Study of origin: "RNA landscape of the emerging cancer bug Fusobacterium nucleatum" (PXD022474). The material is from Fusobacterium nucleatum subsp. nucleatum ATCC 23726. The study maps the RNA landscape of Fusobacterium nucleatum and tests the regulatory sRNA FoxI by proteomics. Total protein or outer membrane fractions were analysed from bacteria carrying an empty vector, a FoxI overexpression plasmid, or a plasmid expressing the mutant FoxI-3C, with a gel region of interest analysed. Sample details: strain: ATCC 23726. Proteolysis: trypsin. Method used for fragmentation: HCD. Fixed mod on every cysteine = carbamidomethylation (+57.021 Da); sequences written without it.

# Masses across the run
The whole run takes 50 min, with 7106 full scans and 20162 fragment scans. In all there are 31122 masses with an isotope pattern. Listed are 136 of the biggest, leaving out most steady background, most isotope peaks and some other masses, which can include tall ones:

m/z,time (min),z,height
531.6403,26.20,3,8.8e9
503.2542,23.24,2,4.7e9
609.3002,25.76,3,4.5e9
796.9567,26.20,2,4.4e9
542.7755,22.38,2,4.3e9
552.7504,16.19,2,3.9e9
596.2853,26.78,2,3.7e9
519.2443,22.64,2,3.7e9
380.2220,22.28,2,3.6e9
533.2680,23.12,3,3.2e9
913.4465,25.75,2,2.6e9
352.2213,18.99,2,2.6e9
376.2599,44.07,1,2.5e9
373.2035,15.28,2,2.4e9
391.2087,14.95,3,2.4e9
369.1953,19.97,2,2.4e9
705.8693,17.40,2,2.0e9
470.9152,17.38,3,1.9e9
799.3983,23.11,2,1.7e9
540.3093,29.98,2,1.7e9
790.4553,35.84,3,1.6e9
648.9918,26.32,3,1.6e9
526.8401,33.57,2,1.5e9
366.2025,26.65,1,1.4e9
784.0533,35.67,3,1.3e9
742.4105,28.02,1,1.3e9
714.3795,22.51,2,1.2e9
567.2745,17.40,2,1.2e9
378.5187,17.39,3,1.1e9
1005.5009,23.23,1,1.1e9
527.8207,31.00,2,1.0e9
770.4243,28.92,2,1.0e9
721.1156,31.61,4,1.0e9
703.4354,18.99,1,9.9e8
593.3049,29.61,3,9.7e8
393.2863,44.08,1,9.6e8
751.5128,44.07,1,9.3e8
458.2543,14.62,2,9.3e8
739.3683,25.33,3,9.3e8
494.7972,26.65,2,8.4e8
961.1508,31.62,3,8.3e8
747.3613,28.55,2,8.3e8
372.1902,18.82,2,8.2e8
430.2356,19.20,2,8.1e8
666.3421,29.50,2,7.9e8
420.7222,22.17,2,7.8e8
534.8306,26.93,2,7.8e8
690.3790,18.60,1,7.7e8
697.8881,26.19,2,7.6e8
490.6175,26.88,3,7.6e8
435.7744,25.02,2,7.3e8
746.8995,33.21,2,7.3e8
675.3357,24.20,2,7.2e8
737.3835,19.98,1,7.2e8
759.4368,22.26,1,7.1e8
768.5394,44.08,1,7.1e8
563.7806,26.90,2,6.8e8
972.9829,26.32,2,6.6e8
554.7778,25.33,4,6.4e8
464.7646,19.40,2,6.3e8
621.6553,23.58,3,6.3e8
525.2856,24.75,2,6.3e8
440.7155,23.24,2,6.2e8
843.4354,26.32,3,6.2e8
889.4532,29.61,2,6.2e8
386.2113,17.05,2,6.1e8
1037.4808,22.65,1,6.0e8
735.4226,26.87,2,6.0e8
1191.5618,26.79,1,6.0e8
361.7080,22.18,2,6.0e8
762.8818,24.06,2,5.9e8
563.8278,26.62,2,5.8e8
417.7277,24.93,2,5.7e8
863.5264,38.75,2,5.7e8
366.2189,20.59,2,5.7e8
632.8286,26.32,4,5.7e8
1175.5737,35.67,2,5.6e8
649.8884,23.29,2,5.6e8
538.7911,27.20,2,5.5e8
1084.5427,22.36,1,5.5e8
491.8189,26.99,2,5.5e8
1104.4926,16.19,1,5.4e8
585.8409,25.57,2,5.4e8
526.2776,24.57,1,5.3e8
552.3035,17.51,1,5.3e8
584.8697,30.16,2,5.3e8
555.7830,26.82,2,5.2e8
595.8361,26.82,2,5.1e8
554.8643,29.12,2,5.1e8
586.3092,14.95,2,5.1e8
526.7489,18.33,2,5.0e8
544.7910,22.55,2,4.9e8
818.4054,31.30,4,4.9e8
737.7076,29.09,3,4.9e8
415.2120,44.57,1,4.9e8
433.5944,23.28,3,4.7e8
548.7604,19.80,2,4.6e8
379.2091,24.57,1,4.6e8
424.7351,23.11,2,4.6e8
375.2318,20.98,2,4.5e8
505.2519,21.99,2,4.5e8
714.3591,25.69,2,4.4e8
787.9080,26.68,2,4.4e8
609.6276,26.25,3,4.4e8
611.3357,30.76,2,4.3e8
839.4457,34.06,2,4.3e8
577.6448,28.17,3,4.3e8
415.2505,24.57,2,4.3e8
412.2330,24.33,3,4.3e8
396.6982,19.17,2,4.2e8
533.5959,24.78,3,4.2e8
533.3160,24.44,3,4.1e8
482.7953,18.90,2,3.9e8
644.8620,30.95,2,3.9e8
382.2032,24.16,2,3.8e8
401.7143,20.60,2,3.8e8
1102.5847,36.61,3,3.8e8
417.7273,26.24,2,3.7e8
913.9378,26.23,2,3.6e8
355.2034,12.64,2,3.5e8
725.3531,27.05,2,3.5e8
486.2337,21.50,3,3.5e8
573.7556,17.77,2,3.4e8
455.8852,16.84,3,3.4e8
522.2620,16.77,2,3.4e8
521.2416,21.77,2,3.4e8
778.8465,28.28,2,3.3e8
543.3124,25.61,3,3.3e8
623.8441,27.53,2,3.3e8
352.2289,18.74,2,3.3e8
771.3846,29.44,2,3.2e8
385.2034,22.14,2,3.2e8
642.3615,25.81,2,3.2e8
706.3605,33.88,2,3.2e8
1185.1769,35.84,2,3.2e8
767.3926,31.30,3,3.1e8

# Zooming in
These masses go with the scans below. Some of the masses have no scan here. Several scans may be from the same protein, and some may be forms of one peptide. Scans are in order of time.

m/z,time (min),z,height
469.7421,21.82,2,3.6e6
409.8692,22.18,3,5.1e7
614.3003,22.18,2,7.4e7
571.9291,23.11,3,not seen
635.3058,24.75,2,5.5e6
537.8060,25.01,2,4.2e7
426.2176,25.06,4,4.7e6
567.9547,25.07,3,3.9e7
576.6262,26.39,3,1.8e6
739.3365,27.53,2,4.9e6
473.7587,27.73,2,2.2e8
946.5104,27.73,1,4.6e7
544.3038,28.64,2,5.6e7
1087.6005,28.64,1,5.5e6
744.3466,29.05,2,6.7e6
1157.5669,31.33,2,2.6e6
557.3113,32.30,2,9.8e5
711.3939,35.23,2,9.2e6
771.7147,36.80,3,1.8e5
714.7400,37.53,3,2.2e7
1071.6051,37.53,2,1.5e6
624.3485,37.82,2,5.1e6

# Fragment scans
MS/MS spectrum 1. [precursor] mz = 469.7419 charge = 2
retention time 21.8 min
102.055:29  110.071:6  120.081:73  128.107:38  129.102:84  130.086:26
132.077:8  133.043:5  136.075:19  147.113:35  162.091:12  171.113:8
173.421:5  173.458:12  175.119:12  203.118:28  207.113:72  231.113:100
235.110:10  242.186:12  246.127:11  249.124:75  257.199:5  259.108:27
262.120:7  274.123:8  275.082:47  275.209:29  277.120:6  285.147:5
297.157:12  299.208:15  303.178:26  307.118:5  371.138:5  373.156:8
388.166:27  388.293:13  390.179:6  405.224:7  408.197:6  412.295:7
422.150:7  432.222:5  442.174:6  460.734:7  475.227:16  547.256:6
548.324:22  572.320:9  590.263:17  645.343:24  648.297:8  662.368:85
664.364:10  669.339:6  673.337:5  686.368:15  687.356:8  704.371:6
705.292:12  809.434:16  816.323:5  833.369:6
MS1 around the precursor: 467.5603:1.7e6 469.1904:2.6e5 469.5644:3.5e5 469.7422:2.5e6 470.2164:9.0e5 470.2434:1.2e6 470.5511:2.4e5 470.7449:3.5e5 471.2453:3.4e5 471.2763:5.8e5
Assignments: 147.113 = y1+ +K | 275.209 = y2+ +K | 388.293 = y3+ +L | 548.324 = y4+ +C | 662.368 = y5+ +N | 809.434 = y6+ +F | 405.224 = y6++ | 277.120 = b2+ +[+42.0106]-SF | 129.102 = y1-H2O+ | 130.086 = y1-NH3+ | 257.199 = y2-H2O+ | 645.343 = y5-NH3+ | 259.108 = b2-H2O+ | 373.156 = b3-H2O+ | 102.055 = a1+ | 249.124 = a2+ | 460.734 = parent-H2O++ | 388.166 = int(NCL) | 422.150 = int(FNC) | 120.081 = immonium F | 133.043 = immonium C(cam)
Match: [+42.0106]-SFNCLKK [0.90]

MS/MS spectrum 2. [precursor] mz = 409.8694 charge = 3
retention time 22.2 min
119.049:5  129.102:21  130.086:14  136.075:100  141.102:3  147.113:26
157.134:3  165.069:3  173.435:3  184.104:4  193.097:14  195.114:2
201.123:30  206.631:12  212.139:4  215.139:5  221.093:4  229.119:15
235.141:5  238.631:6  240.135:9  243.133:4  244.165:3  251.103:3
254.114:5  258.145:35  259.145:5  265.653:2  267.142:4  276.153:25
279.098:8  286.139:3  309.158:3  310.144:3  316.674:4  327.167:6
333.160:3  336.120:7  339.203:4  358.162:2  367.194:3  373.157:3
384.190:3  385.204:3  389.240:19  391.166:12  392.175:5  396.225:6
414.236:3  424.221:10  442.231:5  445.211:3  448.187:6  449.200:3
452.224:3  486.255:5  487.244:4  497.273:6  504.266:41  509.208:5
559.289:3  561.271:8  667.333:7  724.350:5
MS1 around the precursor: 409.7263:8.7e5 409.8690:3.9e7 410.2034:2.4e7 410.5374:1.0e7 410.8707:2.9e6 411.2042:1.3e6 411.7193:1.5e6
Assignments: 147.113 = y1+ +K | 276.153 = y2+ +E | 389.240 = y3+ +L | 504.266 = y4+ +D | 667.333 = y5+ +Y | 724.350 = y6+ +G | 391.166 = b3+ +M[+15.9949]KD | 561.271 = b5+ +LG | 129.102 = y1-H2O+ | 130.086 = y1-NH3+ | 258.145 = y2-H2O+ | 486.255 = y4-H2O+ | 487.244 = y4-NH3+ | 212.139 = b2-CH4SO+ | 327.167 = b3-CH4SO+ | 373.157 = b3-H2O+ | 497.273 = b5-CH4SO+ | 193.097 = int(GY-CO) | 201.123 = int(DL-CO) | 215.139 = int(LE-CO) | 221.093 = int(GY) | 229.119 = int(DL) | 243.133 = int(LE) | 251.103 = int(YD-CO) | 279.098 = int(YD) | 286.139 = int(DLG) | 336.120 = int(GYD) | 358.162 = int(DLE) | 414.236 = int(KDLG) | 449.200 = int(DLGY) | 136.075 = immonium Y
Match: M[+15.9949]KDLGYDLEK [0.99]

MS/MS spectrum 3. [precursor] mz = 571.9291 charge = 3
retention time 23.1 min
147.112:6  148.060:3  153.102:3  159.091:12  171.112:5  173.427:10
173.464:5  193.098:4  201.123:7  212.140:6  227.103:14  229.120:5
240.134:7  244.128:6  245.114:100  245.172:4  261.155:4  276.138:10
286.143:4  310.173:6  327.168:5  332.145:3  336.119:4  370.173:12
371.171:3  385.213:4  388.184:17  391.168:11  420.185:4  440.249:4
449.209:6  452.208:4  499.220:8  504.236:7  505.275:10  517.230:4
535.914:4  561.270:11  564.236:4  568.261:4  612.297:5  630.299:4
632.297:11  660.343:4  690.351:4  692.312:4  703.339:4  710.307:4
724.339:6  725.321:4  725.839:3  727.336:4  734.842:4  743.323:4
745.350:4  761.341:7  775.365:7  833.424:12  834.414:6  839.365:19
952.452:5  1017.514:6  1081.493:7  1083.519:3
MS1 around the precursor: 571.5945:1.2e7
Assignments: 148.060 = y1+ +E | 245.114 = y2+ +P | 332.145 = y3+ +S | 632.297 = y6+ +KN[+0.9840]G | 761.341 = y7+ +E | 276.138 = b2+ +M[+15.9949]K | 391.168 = b3+ +D | 561.270 = b5+ +LG | 724.339 = b6+ +Y | 839.365 = b7+ +D | 420.185 = b7++ | 952.452 = b8+ +L | 1081.493 = b9+ +E | 734.842 = b13++ | 227.103 = y2-H2O+ | 743.323 = y7-H2O+ | 710.307 = y13-H2O++ | 212.140 = b2-CH4SO+ | 327.168 = b3-CH4SO+ | 440.249 = b4-CH4SO+ | 660.343 = b6-CH4SO+ | 775.365 = b7-CH4SO+ | 725.839 = b13-H2O++ | 171.112 = int(LG) | 201.123 = int(DL-CO) | 229.120 = int(DL) | 286.143 = int(DLG) | 336.119 = int(GYD) | 388.184 = int(KN[+0.9840]GS) | 449.209 = int(DLGY)
Match: M[+15.9949]KDLGYDLEKN[+0.9840]GSPE picked at isotope +1 [0.90]

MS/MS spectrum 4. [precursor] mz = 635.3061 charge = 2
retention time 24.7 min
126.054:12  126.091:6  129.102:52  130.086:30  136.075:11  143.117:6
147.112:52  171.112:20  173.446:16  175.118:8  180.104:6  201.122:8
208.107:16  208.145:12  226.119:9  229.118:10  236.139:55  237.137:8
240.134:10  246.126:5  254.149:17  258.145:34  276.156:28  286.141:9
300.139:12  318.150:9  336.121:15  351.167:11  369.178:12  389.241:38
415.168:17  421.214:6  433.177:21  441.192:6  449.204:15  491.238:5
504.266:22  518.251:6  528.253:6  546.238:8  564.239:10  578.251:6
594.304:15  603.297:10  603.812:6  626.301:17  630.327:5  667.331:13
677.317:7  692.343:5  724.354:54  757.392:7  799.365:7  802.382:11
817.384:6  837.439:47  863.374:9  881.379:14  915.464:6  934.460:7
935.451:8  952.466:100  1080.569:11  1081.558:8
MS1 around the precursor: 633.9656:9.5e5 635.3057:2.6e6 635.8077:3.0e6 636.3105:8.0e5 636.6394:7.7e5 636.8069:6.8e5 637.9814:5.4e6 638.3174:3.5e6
Against scan 2, the neutral mass is about 42.01 Da heavier. Shared peaks include scan 2's y1+, y2+, y3+, y4+, y5+ and y6+. Moved by the same mass: that scan's b3+ to 433.177.
Assignments: 147.112 = y1+ +K | 276.156 = y2+ +E | 389.241 = y3+ +L | 504.266 = y4+ +D | 667.331 = y5+ +Y | 724.354 = y6+ +G | 837.439 = y7+ +L | 952.466 = y8+ +D | 1080.569 = y9+ +K | 318.150 = b2+ +[+42.0106]-M[+15.9949]K | 433.177 = b3+ +D | 881.379 = b7+ | 441.192 = b7++ | 129.102 = y1-H2O+ | 130.086 = y1-NH3+ | 258.145 = y2-H2O+ | 934.460 = y8-H2O+ | 935.451 = y8-NH3+ | 254.149 = b2-CH4SO+ | 300.139 = b2-H2O+ | 369.178 = b3-CH4SO+ | 415.168 = b3-H2O+ | 528.253 = b4-H2O+ | 863.374 = b7-H2O+ | 626.301 = parent-H2O++ | 143.117 = int(LG-CO) | 171.112 = int(LG) | 201.122 = int(DL-CO) | 229.118 = int(DL) | 286.141 = int(DLG) | 336.121 = int(GYD) | 449.204 = int(DLGY) | 136.075 = immonium Y
Match: [+42.0106]-M[+15.9949]KDLGYDLEK [0.90]

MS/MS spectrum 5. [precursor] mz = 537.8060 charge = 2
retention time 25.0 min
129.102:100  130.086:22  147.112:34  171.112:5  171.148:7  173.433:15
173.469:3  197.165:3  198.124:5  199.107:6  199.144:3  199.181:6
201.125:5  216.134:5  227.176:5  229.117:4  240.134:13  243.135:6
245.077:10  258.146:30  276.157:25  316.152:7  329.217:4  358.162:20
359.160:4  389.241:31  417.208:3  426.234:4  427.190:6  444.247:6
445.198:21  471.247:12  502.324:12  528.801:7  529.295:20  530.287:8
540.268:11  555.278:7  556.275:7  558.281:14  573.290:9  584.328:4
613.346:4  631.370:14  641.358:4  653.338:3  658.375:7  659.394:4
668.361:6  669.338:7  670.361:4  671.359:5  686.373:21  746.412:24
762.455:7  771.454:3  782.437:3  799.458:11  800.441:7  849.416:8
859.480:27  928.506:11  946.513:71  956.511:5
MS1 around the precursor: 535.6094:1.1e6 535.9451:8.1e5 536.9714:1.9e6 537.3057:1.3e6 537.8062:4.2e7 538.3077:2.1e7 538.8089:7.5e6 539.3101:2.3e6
Assignments: 147.112 = y1+ +K | 276.157 = y2+ +E | 389.241 = y3+ +L | 502.324 = y4+ +I | 631.370 = y5+ +E | 859.480 = y7+ +LD | 946.513 = y8+ +S | 216.134 = b2+ +KS | 329.217 = b3+ +L | 444.247 = b4+ +D | 573.290 = b5+ +E | 686.373 = b6+ +I | 799.458 = b7+ +L | 928.506 = b8+ +E | 129.102 = y1-H2O+ | 130.086 = y1-NH3+ | 258.146 = y2-H2O+ | 198.124 = b2-H2O+ | 199.107 = b2-NH3+ | 426.234 = b4-H2O+ | 555.278 = b5-H2O+ | 668.361 = b6-H2O+ | 782.437 = b7-NH3+ | 658.375 = a6+ | 528.801 = parent-H2O++ | 529.295 = parent-NH3++ | 199.181 = int(IL-CO) | 201.125 = int(SL) | 227.176 = int(IL) | 229.117 = int(LD) | 243.135 = int(EI) | 245.077 = int(DE) | 316.152 = int(SLD) | 358.162 = int(LDE) | 471.247 = int(LDEI)
Match: KSLDEILEK [0.99]

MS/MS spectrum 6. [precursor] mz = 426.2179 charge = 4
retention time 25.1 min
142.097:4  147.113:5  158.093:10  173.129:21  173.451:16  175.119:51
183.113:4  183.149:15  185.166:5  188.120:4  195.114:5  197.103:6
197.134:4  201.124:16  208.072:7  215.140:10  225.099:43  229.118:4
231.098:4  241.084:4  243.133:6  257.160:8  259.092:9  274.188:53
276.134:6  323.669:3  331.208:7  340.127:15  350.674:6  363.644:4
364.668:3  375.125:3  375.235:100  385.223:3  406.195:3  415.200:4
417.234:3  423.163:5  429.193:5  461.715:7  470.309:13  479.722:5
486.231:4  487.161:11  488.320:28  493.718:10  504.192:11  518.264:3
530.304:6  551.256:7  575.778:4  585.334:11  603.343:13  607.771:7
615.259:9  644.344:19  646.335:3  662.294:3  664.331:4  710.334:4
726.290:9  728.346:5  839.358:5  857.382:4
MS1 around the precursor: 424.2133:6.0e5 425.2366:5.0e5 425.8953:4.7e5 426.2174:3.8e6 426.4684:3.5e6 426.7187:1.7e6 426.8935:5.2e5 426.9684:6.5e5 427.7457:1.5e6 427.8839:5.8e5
Assignments: 175.119 = y1+ +R | 274.188 = y2+ +V | 375.235 = y3+ +T | 188.120 = y3++ | 488.320 = y4+ +L | 603.343 = y5+ +D | 225.099 = b2+ +SH | 340.127 = b3+ +D | 487.161 = b4+ +M[+15.9949] | 615.259 = b5+ +K | 728.346 = b6+ +I | 364.668 = b6++ | 857.382 = b7+ +E | 429.193 = b7++ | 493.718 = b8++ +E | 607.771 = b10++ +LD | 158.093 = y1-NH3+ | 257.160 = y2-NH3+ | 470.309 = y4-H2O+ | 585.334 = y5-H2O+ | 423.163 = b4-CH4SO+ | 551.256 = b5-CH4SO+ | 710.334 = b6-H2O+ | 197.103 = a2+ | 173.129 = int(TV-CO) | 183.113 = int(TV-H2O) | 201.124 = int(TV) | 215.140 = int(LT) | 229.118 = int(LD) | 231.098 = int(EE-CO) | 241.084 = int(EE-H2O) | 243.133 = int(IE) | 259.092 = int(EE) | 518.264 = int(M[+15.9949]KIE)
Match: SHDM[+15.9949]KIEELDLTVR [0.99]

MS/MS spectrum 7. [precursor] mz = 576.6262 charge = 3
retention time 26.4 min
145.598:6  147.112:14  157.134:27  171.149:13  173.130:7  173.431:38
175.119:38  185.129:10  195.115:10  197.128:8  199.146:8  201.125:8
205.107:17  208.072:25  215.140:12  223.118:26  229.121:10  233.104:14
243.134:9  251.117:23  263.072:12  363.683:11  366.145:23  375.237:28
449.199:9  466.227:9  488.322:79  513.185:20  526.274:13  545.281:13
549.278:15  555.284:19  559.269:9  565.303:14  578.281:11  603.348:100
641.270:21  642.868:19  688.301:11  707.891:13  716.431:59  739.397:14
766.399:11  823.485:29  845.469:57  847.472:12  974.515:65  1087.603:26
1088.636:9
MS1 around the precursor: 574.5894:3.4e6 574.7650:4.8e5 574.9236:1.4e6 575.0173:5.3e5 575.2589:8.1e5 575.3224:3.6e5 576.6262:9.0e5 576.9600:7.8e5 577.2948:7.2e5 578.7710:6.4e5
Against scan 6, the neutral mass is about 26.01 Da heavier. Shared peaks include that scan's y1+, y3+, y4+ and y5+. Moved by the same mass: that scan's b2+ to 251.117, b3+ to 366.145, b4+ to 513.185, b5+ to 641.270.
Assignments: 175.119 = y1+ +R | 375.237 = y3+ +TV | 488.322 = y4+ +L | 603.348 = y5+ +D | 716.431 = y6+ +L | 845.469 = y7+ +E | 974.515 = y8+ +E | 1087.603 = y9+ +I | 251.117 = b2+ +[+26.0157]-SH | 366.145 = b3+ +D | 513.185 = b4+ +M[+15.9949] | 641.270 = b5+ +K | 233.104 = b2-H2O+ | 223.118 = a2+ | 173.130 = int(TV-CO) | 197.128 = int(LT-H2O) | 201.125 = int(TV) | 215.140 = int(LT) | 229.121 = int(LD) | 243.134 = int(IE) | 263.072 = int(DM[+15.9949])
Match: [+26.0157]-SHDM[+15.9949]KIEELDLTVR [0.90]

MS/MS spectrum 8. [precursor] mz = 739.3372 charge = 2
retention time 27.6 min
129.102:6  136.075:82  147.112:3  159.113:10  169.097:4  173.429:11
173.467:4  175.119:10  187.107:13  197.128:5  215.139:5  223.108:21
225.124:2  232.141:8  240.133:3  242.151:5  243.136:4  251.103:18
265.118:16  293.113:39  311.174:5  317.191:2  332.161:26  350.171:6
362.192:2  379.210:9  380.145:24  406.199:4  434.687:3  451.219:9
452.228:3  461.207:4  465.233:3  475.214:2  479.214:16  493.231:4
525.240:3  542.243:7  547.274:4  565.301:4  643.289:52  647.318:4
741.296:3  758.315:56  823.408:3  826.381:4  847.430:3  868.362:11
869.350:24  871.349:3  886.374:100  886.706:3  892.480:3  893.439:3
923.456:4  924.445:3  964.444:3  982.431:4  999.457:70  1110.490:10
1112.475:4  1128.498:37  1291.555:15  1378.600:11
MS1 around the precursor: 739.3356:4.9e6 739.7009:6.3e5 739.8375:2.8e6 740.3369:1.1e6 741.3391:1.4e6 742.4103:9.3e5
Assignments: 175.119 = y1+ +R | 232.141 = y2+ +G | 379.210 = y3+ +F | 542.243 = y4+ +M[+31.9898] | 643.289 = y5+ +T | 758.315 = y6+ +D | 886.374 = y7+ +Q | 999.457 = y8+ +I | 1128.498 = y9+ +E | 1291.555 = y10+ +Y | 1378.600 = y11+ +S | 187.107 = b2+ +VS | 350.171 = b3+ +Y | 479.214 = b4+ +E | 741.296 = y6-NH3+ | 868.362 = y7-H2O+ | 869.350 = y7-NH3+ | 434.687 = y7-H2O++ | 982.431 = y8-NH3+ | 1110.490 = y9-H2O+ | 169.097 = b2-H2O+ | 332.161 = b3-H2O+ | 461.207 = b4-H2O+ | 159.113 = a2+ | 451.219 = a4+ | 215.139 = int(EI-CO) | 223.108 = int(SY-CO) | 225.124 = int(EI-H2O) | 242.151 = int(IQ) | 243.136 = int(EI) | 251.103 = int(SY) | 265.118 = int(YE-CO) | 293.113 = int(YE) | 380.145 = int(SYE) | 406.199 = int(YEI) | 493.231 = int(SYEI) | 136.075 = immonium Y
Match: VSYEIQDTM[+31.9898]FGR [0.90]

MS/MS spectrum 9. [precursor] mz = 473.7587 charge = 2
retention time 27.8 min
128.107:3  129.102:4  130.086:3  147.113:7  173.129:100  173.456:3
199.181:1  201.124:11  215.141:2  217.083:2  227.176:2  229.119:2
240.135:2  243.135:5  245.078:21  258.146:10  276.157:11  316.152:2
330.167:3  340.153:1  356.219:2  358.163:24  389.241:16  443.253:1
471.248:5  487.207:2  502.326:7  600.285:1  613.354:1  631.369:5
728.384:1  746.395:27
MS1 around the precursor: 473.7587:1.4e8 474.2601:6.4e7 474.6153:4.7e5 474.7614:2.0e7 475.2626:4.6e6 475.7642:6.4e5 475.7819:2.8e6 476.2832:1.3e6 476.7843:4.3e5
Against scan 5, this peptide measures about 128.09 Da lighter. Recurring here: that scan's y1+, y2+, y3+, y4+ and y5+. Moved by the same mass: that scan's b3+ to 201.124 (b2+ here), b4+ to 316.152 (b3+ here).
Assignments: 147.113 = y1+ +K | 276.157 = y2+ +E | 389.241 = y3+ +L | 502.326 = y4+ +I | 631.369 = y5+ +E | 746.395 = y6+ +D | 201.124 = b2+ +SL | 316.152 = b3+ +D | 129.102 = y1-H2O+ | 130.086 = y1-NH3+ | 258.146 = y2-H2O+ | 613.354 = y5-H2O+ | 728.384 = y6-H2O+ | 173.129 = a2+ | 199.181 = int(IL-CO) | 215.141 = int(EI-CO) | 217.083 = int(DE-CO) | 227.176 = int(IL) | 229.119 = int(LD) | 243.135 = int(EI) | 245.078 = int(DE) | 340.153 = int(LDE-H2O) | 356.219 = int(EIL) | 358.163 = int(LDE) | 471.248 = int(LDEI)
Match: SLDEILEK [0.99]

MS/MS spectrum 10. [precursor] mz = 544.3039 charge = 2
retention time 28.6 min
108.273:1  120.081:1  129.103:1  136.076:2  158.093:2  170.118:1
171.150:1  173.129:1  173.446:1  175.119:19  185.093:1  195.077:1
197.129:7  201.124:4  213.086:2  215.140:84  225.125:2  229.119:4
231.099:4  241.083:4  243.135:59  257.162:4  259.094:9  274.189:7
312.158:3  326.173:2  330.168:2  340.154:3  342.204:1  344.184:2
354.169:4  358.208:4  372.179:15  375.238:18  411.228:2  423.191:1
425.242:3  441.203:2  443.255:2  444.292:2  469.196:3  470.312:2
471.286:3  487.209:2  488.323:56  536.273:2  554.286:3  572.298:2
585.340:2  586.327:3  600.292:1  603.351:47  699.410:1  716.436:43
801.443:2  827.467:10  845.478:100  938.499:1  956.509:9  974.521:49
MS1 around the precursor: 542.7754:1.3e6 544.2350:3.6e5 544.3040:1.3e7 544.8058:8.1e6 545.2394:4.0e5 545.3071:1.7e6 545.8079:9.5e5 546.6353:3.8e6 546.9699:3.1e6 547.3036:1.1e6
Against scan 6, this peptide measures about 614.25 Da lighter. The peaks in common include that scan's y1+, y2+, y3+, y4+ and y5+. Shifted by that mass: that scan's b7+ to 243.135 (b2+ here).
Assignments: 175.119 = y1+ +R | 274.189 = y2+ +V | 375.238 = y3+ +T | 488.323 = y4+ +L | 603.351 = y5+ +D | 716.436 = y6+ +L | 845.478 = y7+ +E | 974.521 = y8+ +E | 243.135 = b2+ +IE | 372.179 = b3+ +E | 600.292 = b5+ +LD | 158.093 = y1-NH3+ | 257.162 = y2-NH3+ | 358.208 = y3-NH3+ | 470.312 = y4-H2O+ | 585.340 = y5-H2O+ | 586.327 = y5-NH3+ | 699.410 = y6-NH3+ | 827.467 = y7-H2O+ | 956.509 = y8-H2O+ | 225.125 = b2-H2O+ | 354.169 = b3-H2O+ | 215.140 = a2+ | 344.184 = a3+ | 572.298 = a5+ | 173.129 = int(TV-CO) | 201.124 = int(TV) | 229.119 = int(LD) | 231.099 = int(EE-CO) | 241.083 = int(EE-H2O) | 259.094 = int(EE) | 312.158 = int(DLT-H2O) | 330.168 = int(DLT) | 342.204 = int(LDL) | 443.255 = int(LDLT) | 487.209 = int(EELD)
Match: IEELDLTVR [0.99]

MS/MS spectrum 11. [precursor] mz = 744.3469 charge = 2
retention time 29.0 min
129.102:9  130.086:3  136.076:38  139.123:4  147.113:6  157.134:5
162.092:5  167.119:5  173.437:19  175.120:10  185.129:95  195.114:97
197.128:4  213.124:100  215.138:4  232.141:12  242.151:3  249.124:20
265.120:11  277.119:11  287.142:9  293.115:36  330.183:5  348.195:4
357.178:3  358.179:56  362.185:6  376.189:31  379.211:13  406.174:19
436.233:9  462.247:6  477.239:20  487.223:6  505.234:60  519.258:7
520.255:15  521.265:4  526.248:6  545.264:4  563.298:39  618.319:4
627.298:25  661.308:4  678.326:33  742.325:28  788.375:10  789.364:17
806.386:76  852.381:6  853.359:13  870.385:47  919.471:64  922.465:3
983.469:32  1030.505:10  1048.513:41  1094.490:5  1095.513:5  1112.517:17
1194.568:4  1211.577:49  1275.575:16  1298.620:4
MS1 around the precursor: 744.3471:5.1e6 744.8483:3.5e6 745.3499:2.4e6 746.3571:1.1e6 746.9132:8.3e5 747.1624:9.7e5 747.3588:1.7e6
Relative to scan 8, this peptide measures about 10.02 Da heavier. Shared peaks include that scan's y1+, y2+ and y3+.
Assignments: 175.120 = y1+ +R | 232.141 = y2+ +G | 379.211 = y3+ +F | 526.248 = y4+ +M[+15.9949] | 627.298 = y5+ +T | 742.325 = y6+ +D | 870.385 = y7+ +Q | 983.469 = y8+ +I | 1112.517 = y9+ +E | 1275.575 = y10+ +Y | 213.124 = b2+ +[+26.0157]-VS | 376.189 = b3+ +Y | 505.234 = b4+ +E | 618.319 = b5+ +I | 362.185 = y3-NH3+ | 462.247 = y4-CH4SO+ | 563.298 = y5-CH4SO+ | 678.326 = y6-CH4SO+ | 806.386 = y7-CH4SO+ | 852.381 = y7-H2O+ | 853.359 = y7-NH3+ | 919.471 = y8-CH4SO+ | 1048.513 = y9-CH4SO+ | 1211.577 = y10-CH4SO+ | 1298.620 = y11-CH4SO+ | 195.114 = b2-H2O+ | 358.179 = b3-H2O+ | 487.223 = b4-H2O+ | 185.129 = a2+ | 348.195 = a3+ | 477.239 = a4+ | 242.151 = int(IQ) | 265.120 = int(YE-CO) | 293.115 = int(YE) | 357.178 = int(IQD) | 136.076 = immonium Y
Match: [+26.0157]-VSYEIQDTM[+15.9949]FGR [0.90]

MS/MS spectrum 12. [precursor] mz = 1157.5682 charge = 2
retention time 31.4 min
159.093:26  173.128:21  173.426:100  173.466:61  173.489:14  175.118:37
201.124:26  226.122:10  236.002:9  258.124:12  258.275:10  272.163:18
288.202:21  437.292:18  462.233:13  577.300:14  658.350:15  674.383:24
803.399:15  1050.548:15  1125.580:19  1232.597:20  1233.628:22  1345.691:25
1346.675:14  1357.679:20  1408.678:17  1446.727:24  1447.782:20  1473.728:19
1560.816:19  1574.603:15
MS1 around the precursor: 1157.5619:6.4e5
Assignments: 175.118 = y1+ +R | 288.202 = y2+ +I | 674.383 = y6+ | 1232.597 = y11+ | 1345.691 = y12+ +L | 1446.727 = y13+ +T
Match: M[+15.9949]TDFDKLTLNVETDGSIEIR picked at isotope +1 [0.90]

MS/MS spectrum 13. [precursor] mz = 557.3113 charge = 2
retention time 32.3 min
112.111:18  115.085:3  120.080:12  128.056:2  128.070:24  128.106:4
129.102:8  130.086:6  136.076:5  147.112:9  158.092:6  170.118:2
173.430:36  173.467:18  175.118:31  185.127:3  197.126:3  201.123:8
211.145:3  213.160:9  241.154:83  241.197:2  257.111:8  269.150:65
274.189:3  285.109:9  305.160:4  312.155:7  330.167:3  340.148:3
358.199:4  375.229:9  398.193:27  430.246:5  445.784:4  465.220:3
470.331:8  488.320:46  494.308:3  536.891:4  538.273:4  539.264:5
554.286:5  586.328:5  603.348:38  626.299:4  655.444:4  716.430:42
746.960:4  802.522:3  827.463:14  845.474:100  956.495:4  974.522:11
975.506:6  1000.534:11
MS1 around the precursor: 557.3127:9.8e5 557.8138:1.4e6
Compared with scan 10, the neutral mass is about 26.01 Da heavier. Recurring here: scan 10's y1+, y2+, y3+, y4+, y5+, y6+, y7+ and y8+. Shifted by that mass: that scan's b2+ to 269.150, b3+ to 398.193, b5+ to 626.299.
Assignments: 175.118 = y1+ +R | 274.189 = y2+ +V | 375.229 = y3+ +T | 488.320 = y4+ +L | 603.348 = y5+ +D | 716.430 = y6+ +L | 845.474 = y7+ +E | 974.522 = y8+ +E | 269.150 = b2+ +[+26.0157]-IE | 398.193 = b3+ +E | 626.299 = b5+ +LD | 158.092 = y1-NH3+ | 586.328 = y5-NH3+ | 827.463 = y7-H2O+ | 956.495 = y8-H2O+ | 112.111 = a1+ | 241.154 = a2+ | 201.123 = int(TV) | 312.155 = int(DLT-H2O) | 330.167 = int(DLT)
Match: [+26.0157]-IEELDLTVR [0.80]; other [0.20]

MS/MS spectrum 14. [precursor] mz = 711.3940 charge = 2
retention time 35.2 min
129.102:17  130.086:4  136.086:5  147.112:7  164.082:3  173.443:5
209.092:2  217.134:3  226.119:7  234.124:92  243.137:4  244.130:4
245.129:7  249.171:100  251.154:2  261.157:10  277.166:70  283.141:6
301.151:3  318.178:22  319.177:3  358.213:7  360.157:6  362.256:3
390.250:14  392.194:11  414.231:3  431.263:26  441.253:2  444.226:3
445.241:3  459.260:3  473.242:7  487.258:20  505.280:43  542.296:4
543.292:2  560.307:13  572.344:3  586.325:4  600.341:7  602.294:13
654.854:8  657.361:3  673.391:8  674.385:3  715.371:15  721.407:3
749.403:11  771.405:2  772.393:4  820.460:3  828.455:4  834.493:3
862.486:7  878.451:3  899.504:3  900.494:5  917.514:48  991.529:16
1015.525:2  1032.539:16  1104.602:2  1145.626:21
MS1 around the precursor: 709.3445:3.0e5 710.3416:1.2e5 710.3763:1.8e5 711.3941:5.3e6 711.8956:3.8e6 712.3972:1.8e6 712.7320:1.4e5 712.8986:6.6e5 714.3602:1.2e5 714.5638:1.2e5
Assignments: 147.112 = y1+ +K | 261.157 = y2+ +N | 318.178 = y3+ +G | 431.263 = y4+ +I | 560.307 = y5+ +E | 673.391 = y6+ +L | 820.460 = y7+ +F | 917.514 = y8+ +P | 459.260 = y8++ | 1032.539 = y9+ +D | 1145.626 = y10+ +L | 277.166 = b2+ +[+26.0157]-LH | 390.250 = b3+ +L | 505.280 = b4+ +D | 749.403 = b6+ +PF | 862.486 = b7+ +L | 991.529 = b8+ +E | 129.102 = y1-H2O+ | 130.086 = y1-NH3+ | 244.130 = y2-NH3+ | 301.151 = y3-NH3+ | 542.296 = y5-H2O+ | 899.504 = y8-H2O+ | 900.494 = y8-NH3+ | 249.171 = a2+ | 362.256 = a3+ | 721.407 = a6+ | 834.493 = a7+ | 217.134 = int(PF-CO) | 243.137 = int(LE) | 245.129 = int(PF) | 251.154 = int(HL) | 358.213 = int(PFL) | 360.157 = int(DPF) | 473.242 = int(LDPF) | 487.258 = int(PFLE) | 600.341 = int(PFLEI) | 657.361 = int(PFLEIG)
Match: [+26.0157]-LHLDPFLEIGNK [0.85]; other [0.15]

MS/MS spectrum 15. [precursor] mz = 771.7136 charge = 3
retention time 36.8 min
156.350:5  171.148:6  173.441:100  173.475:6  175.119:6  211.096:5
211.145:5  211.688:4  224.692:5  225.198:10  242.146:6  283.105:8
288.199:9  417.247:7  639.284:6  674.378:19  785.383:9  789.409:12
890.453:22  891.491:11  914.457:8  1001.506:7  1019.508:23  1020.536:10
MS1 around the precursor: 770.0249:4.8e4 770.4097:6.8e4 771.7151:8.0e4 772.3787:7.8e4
Assignments: 175.119 = y1+ +R | 288.199 = y2+ +I | 417.247 = y3+ +E | 674.378 = y6+ +GSI | 789.409 = y7+ +D | 890.453 = y8+ +T | 1019.508 = y9+ +E | 1001.506 = y9-H2O+
Match: M[+15.9949]TDFDKLTLNVETDGSIEIR [0.90]

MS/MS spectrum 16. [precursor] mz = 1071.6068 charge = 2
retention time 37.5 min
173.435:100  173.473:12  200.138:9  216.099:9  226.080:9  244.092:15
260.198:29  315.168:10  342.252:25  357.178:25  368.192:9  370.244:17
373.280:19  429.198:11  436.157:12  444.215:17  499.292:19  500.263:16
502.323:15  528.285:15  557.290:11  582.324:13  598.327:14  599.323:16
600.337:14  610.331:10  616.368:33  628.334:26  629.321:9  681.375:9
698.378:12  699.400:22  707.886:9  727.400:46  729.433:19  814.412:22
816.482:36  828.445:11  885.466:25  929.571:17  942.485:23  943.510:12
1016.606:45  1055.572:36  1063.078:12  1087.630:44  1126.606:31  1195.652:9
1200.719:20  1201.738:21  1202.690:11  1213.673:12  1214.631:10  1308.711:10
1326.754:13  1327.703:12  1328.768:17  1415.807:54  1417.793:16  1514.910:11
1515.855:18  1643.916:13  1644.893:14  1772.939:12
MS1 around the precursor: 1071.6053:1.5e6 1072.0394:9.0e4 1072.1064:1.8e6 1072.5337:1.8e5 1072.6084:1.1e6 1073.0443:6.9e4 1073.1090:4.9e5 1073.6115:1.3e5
Assignments: 260.198 = y2+ +LK | 373.280 = y3+ +L | 502.323 = y4+ +E | 616.368 = y5+ +N | 816.482 = y7+ +SL | 929.571 = y8+ +L | 1016.606 = y9+ +S | 1087.630 = y10+ +A | 1200.719 = y11+ +L | 1328.768 = y12+ +Q | 1415.807 = y13+ +S | 1643.916 = y15+ +EV | 1772.939 = y16+ +E | 943.510 = y17++ +I | 200.138 = b2+ +KA | 370.244 = b4+ +GI | 499.292 = b5+ +E | 628.334 = b6+ +E | 727.400 = b7+ +V | 942.485 = b9+ +SQ | 1055.572 = b10+ +L | 528.285 = b10++ | 1126.606 = b11+ +A | 885.466 = b17++ | 699.400 = y13-H2O++ | 610.331 = b6-H2O+ | 1195.652 = b12-H2O+ | 598.327 = b12-H2O++ | 1308.711 = b13-H2O+ | 698.378 = b14-H2O++ | 342.252 = a4+ | 600.337 = a6+ | 1063.078 = parent-NH3++ | 216.099 = int(SQ) | 226.080 = int(NE-H2O) | 244.092 = int(NE) | 315.168 = int(VSQ) | 357.178 = int(LNE) | 429.198 = int(GIEE)
Match: KAGIEEVSQLASLSLNELLK [0.99]

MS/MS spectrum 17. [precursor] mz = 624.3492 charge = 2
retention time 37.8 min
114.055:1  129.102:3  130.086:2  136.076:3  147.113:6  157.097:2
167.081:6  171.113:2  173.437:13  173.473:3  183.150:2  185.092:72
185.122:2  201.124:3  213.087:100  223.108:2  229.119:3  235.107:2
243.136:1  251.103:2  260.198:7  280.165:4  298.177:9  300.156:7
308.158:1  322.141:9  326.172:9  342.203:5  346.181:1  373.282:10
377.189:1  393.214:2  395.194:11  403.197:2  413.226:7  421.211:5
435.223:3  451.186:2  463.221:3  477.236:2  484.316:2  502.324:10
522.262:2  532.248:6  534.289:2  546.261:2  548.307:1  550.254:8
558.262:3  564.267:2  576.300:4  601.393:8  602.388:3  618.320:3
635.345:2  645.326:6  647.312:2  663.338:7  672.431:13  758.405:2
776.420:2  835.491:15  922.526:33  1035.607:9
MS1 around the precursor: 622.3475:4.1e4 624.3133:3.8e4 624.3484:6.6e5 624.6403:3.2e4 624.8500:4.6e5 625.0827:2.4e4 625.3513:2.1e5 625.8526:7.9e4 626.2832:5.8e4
Assignments: 147.113 = y1+ +K | 260.198 = y2+ +L | 373.282 = y3+ +L | 502.324 = y4+ +E | 601.393 = y5+ +V | 672.431 = y6+ +A | 835.491 = y7+ +Y | 922.526 = y8+ +S | 1035.607 = y9+ +L | 213.087 = b2+ +[+26.0157]-DA | 326.172 = b3+ +L | 647.312 = b6+ +SYA | 129.102 = y1-H2O+ | 130.086 = y1-NH3+ | 484.316 = y4-H2O+ | 308.158 = b3-H2O+ | 395.194 = b4-H2O+ | 558.262 = b5-H2O+ | 114.055 = a1+ | 185.092 = a2+ | 298.177 = a3+ | 171.113 = int(AV) | 201.124 = int(LS) | 223.108 = int(SY-CO) | 229.119 = int(VE) | 235.107 = int(YA) | 243.136 = int(EL) | 251.103 = int(SY) | 300.156 = int(AVE) | 322.141 = int(SYA) | 342.203 = int(VEL) | 421.211 = int(SYAV) | 435.223 = int(ALSY) | 463.221 = int(YAVE) | 136.076 = immonium Y
Match: [+26.0157]-DALSYAVELLK [0.45]; [+26.0157]-DAISYAVELLK [0.45]; other [0.10]

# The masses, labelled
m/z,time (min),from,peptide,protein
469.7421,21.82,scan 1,[+42.0106]-SFNCLKK,rpoA
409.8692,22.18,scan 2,M[+15.9949]KDLGYDLEK,rpoA
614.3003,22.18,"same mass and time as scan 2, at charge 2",M[+15.9949]KDLGYDLEK,rpoA
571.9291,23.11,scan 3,M[+15.9949]KDLGYDLEKN[+0.9840]GSPE picked at isotope +1,rpoA
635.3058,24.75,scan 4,[+42.0106]-M[+15.9949]KDLGYDLEK,rpoA
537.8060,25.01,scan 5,KSLDEILEK,rpoA
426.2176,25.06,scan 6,SHDM[+15.9949]KIEELDLTVR,rpoA
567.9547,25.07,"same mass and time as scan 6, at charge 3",SHDM[+15.9949]KIEELDLTVR,rpoA
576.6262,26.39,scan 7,[+26.0157]-SHDM[+15.9949]KIEELDLTVR,rpoA
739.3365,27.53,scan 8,VSYEIQDTM[+31.9898]FGR,rpoA
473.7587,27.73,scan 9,SLDEILEK,rpoA
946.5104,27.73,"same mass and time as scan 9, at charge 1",SLDEILEK,rpoA
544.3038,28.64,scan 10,IEELDLTVR,rpoA
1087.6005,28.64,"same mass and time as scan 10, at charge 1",IEELDLTVR,rpoA
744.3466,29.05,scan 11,[+26.0157]-VSYEIQDTM[+15.9949]FGR,rpoA
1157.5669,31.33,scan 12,M[+15.9949]TDFDKLTLNVETDGSIEIR picked at isotope +1,rpoA
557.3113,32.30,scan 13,[+26.0157]-IEELDLTVR (uncertain),"rpoA, if the peptide is right"
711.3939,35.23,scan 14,[+26.0157]-LHLDPFLEIGNK,rpoA
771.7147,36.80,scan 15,M[+15.9949]TDFDKLTLNVETDGSIEIR,rpoA
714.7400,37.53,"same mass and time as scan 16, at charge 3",KAGIEEVSQLASLSLNELLK,rpoA
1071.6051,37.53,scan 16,KAGIEEVSQLASLSLNELLK,rpoA
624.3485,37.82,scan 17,[+26.0157]-DALSYAVELLK (I or L uncertain),rpoA

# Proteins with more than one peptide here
- Scans 1, 2, 3, 4, 5, 6, 7, 8, 9, 10, 11, 12, 14, 15, 16 and 17: 12 peptides of DNA-directed RNA polymerase subunit alpha (rpoA, Q8RE44). These scans cover residues 178-232, 257-296 and 303-326 of its 326 residues. Scan 13 may belong here too.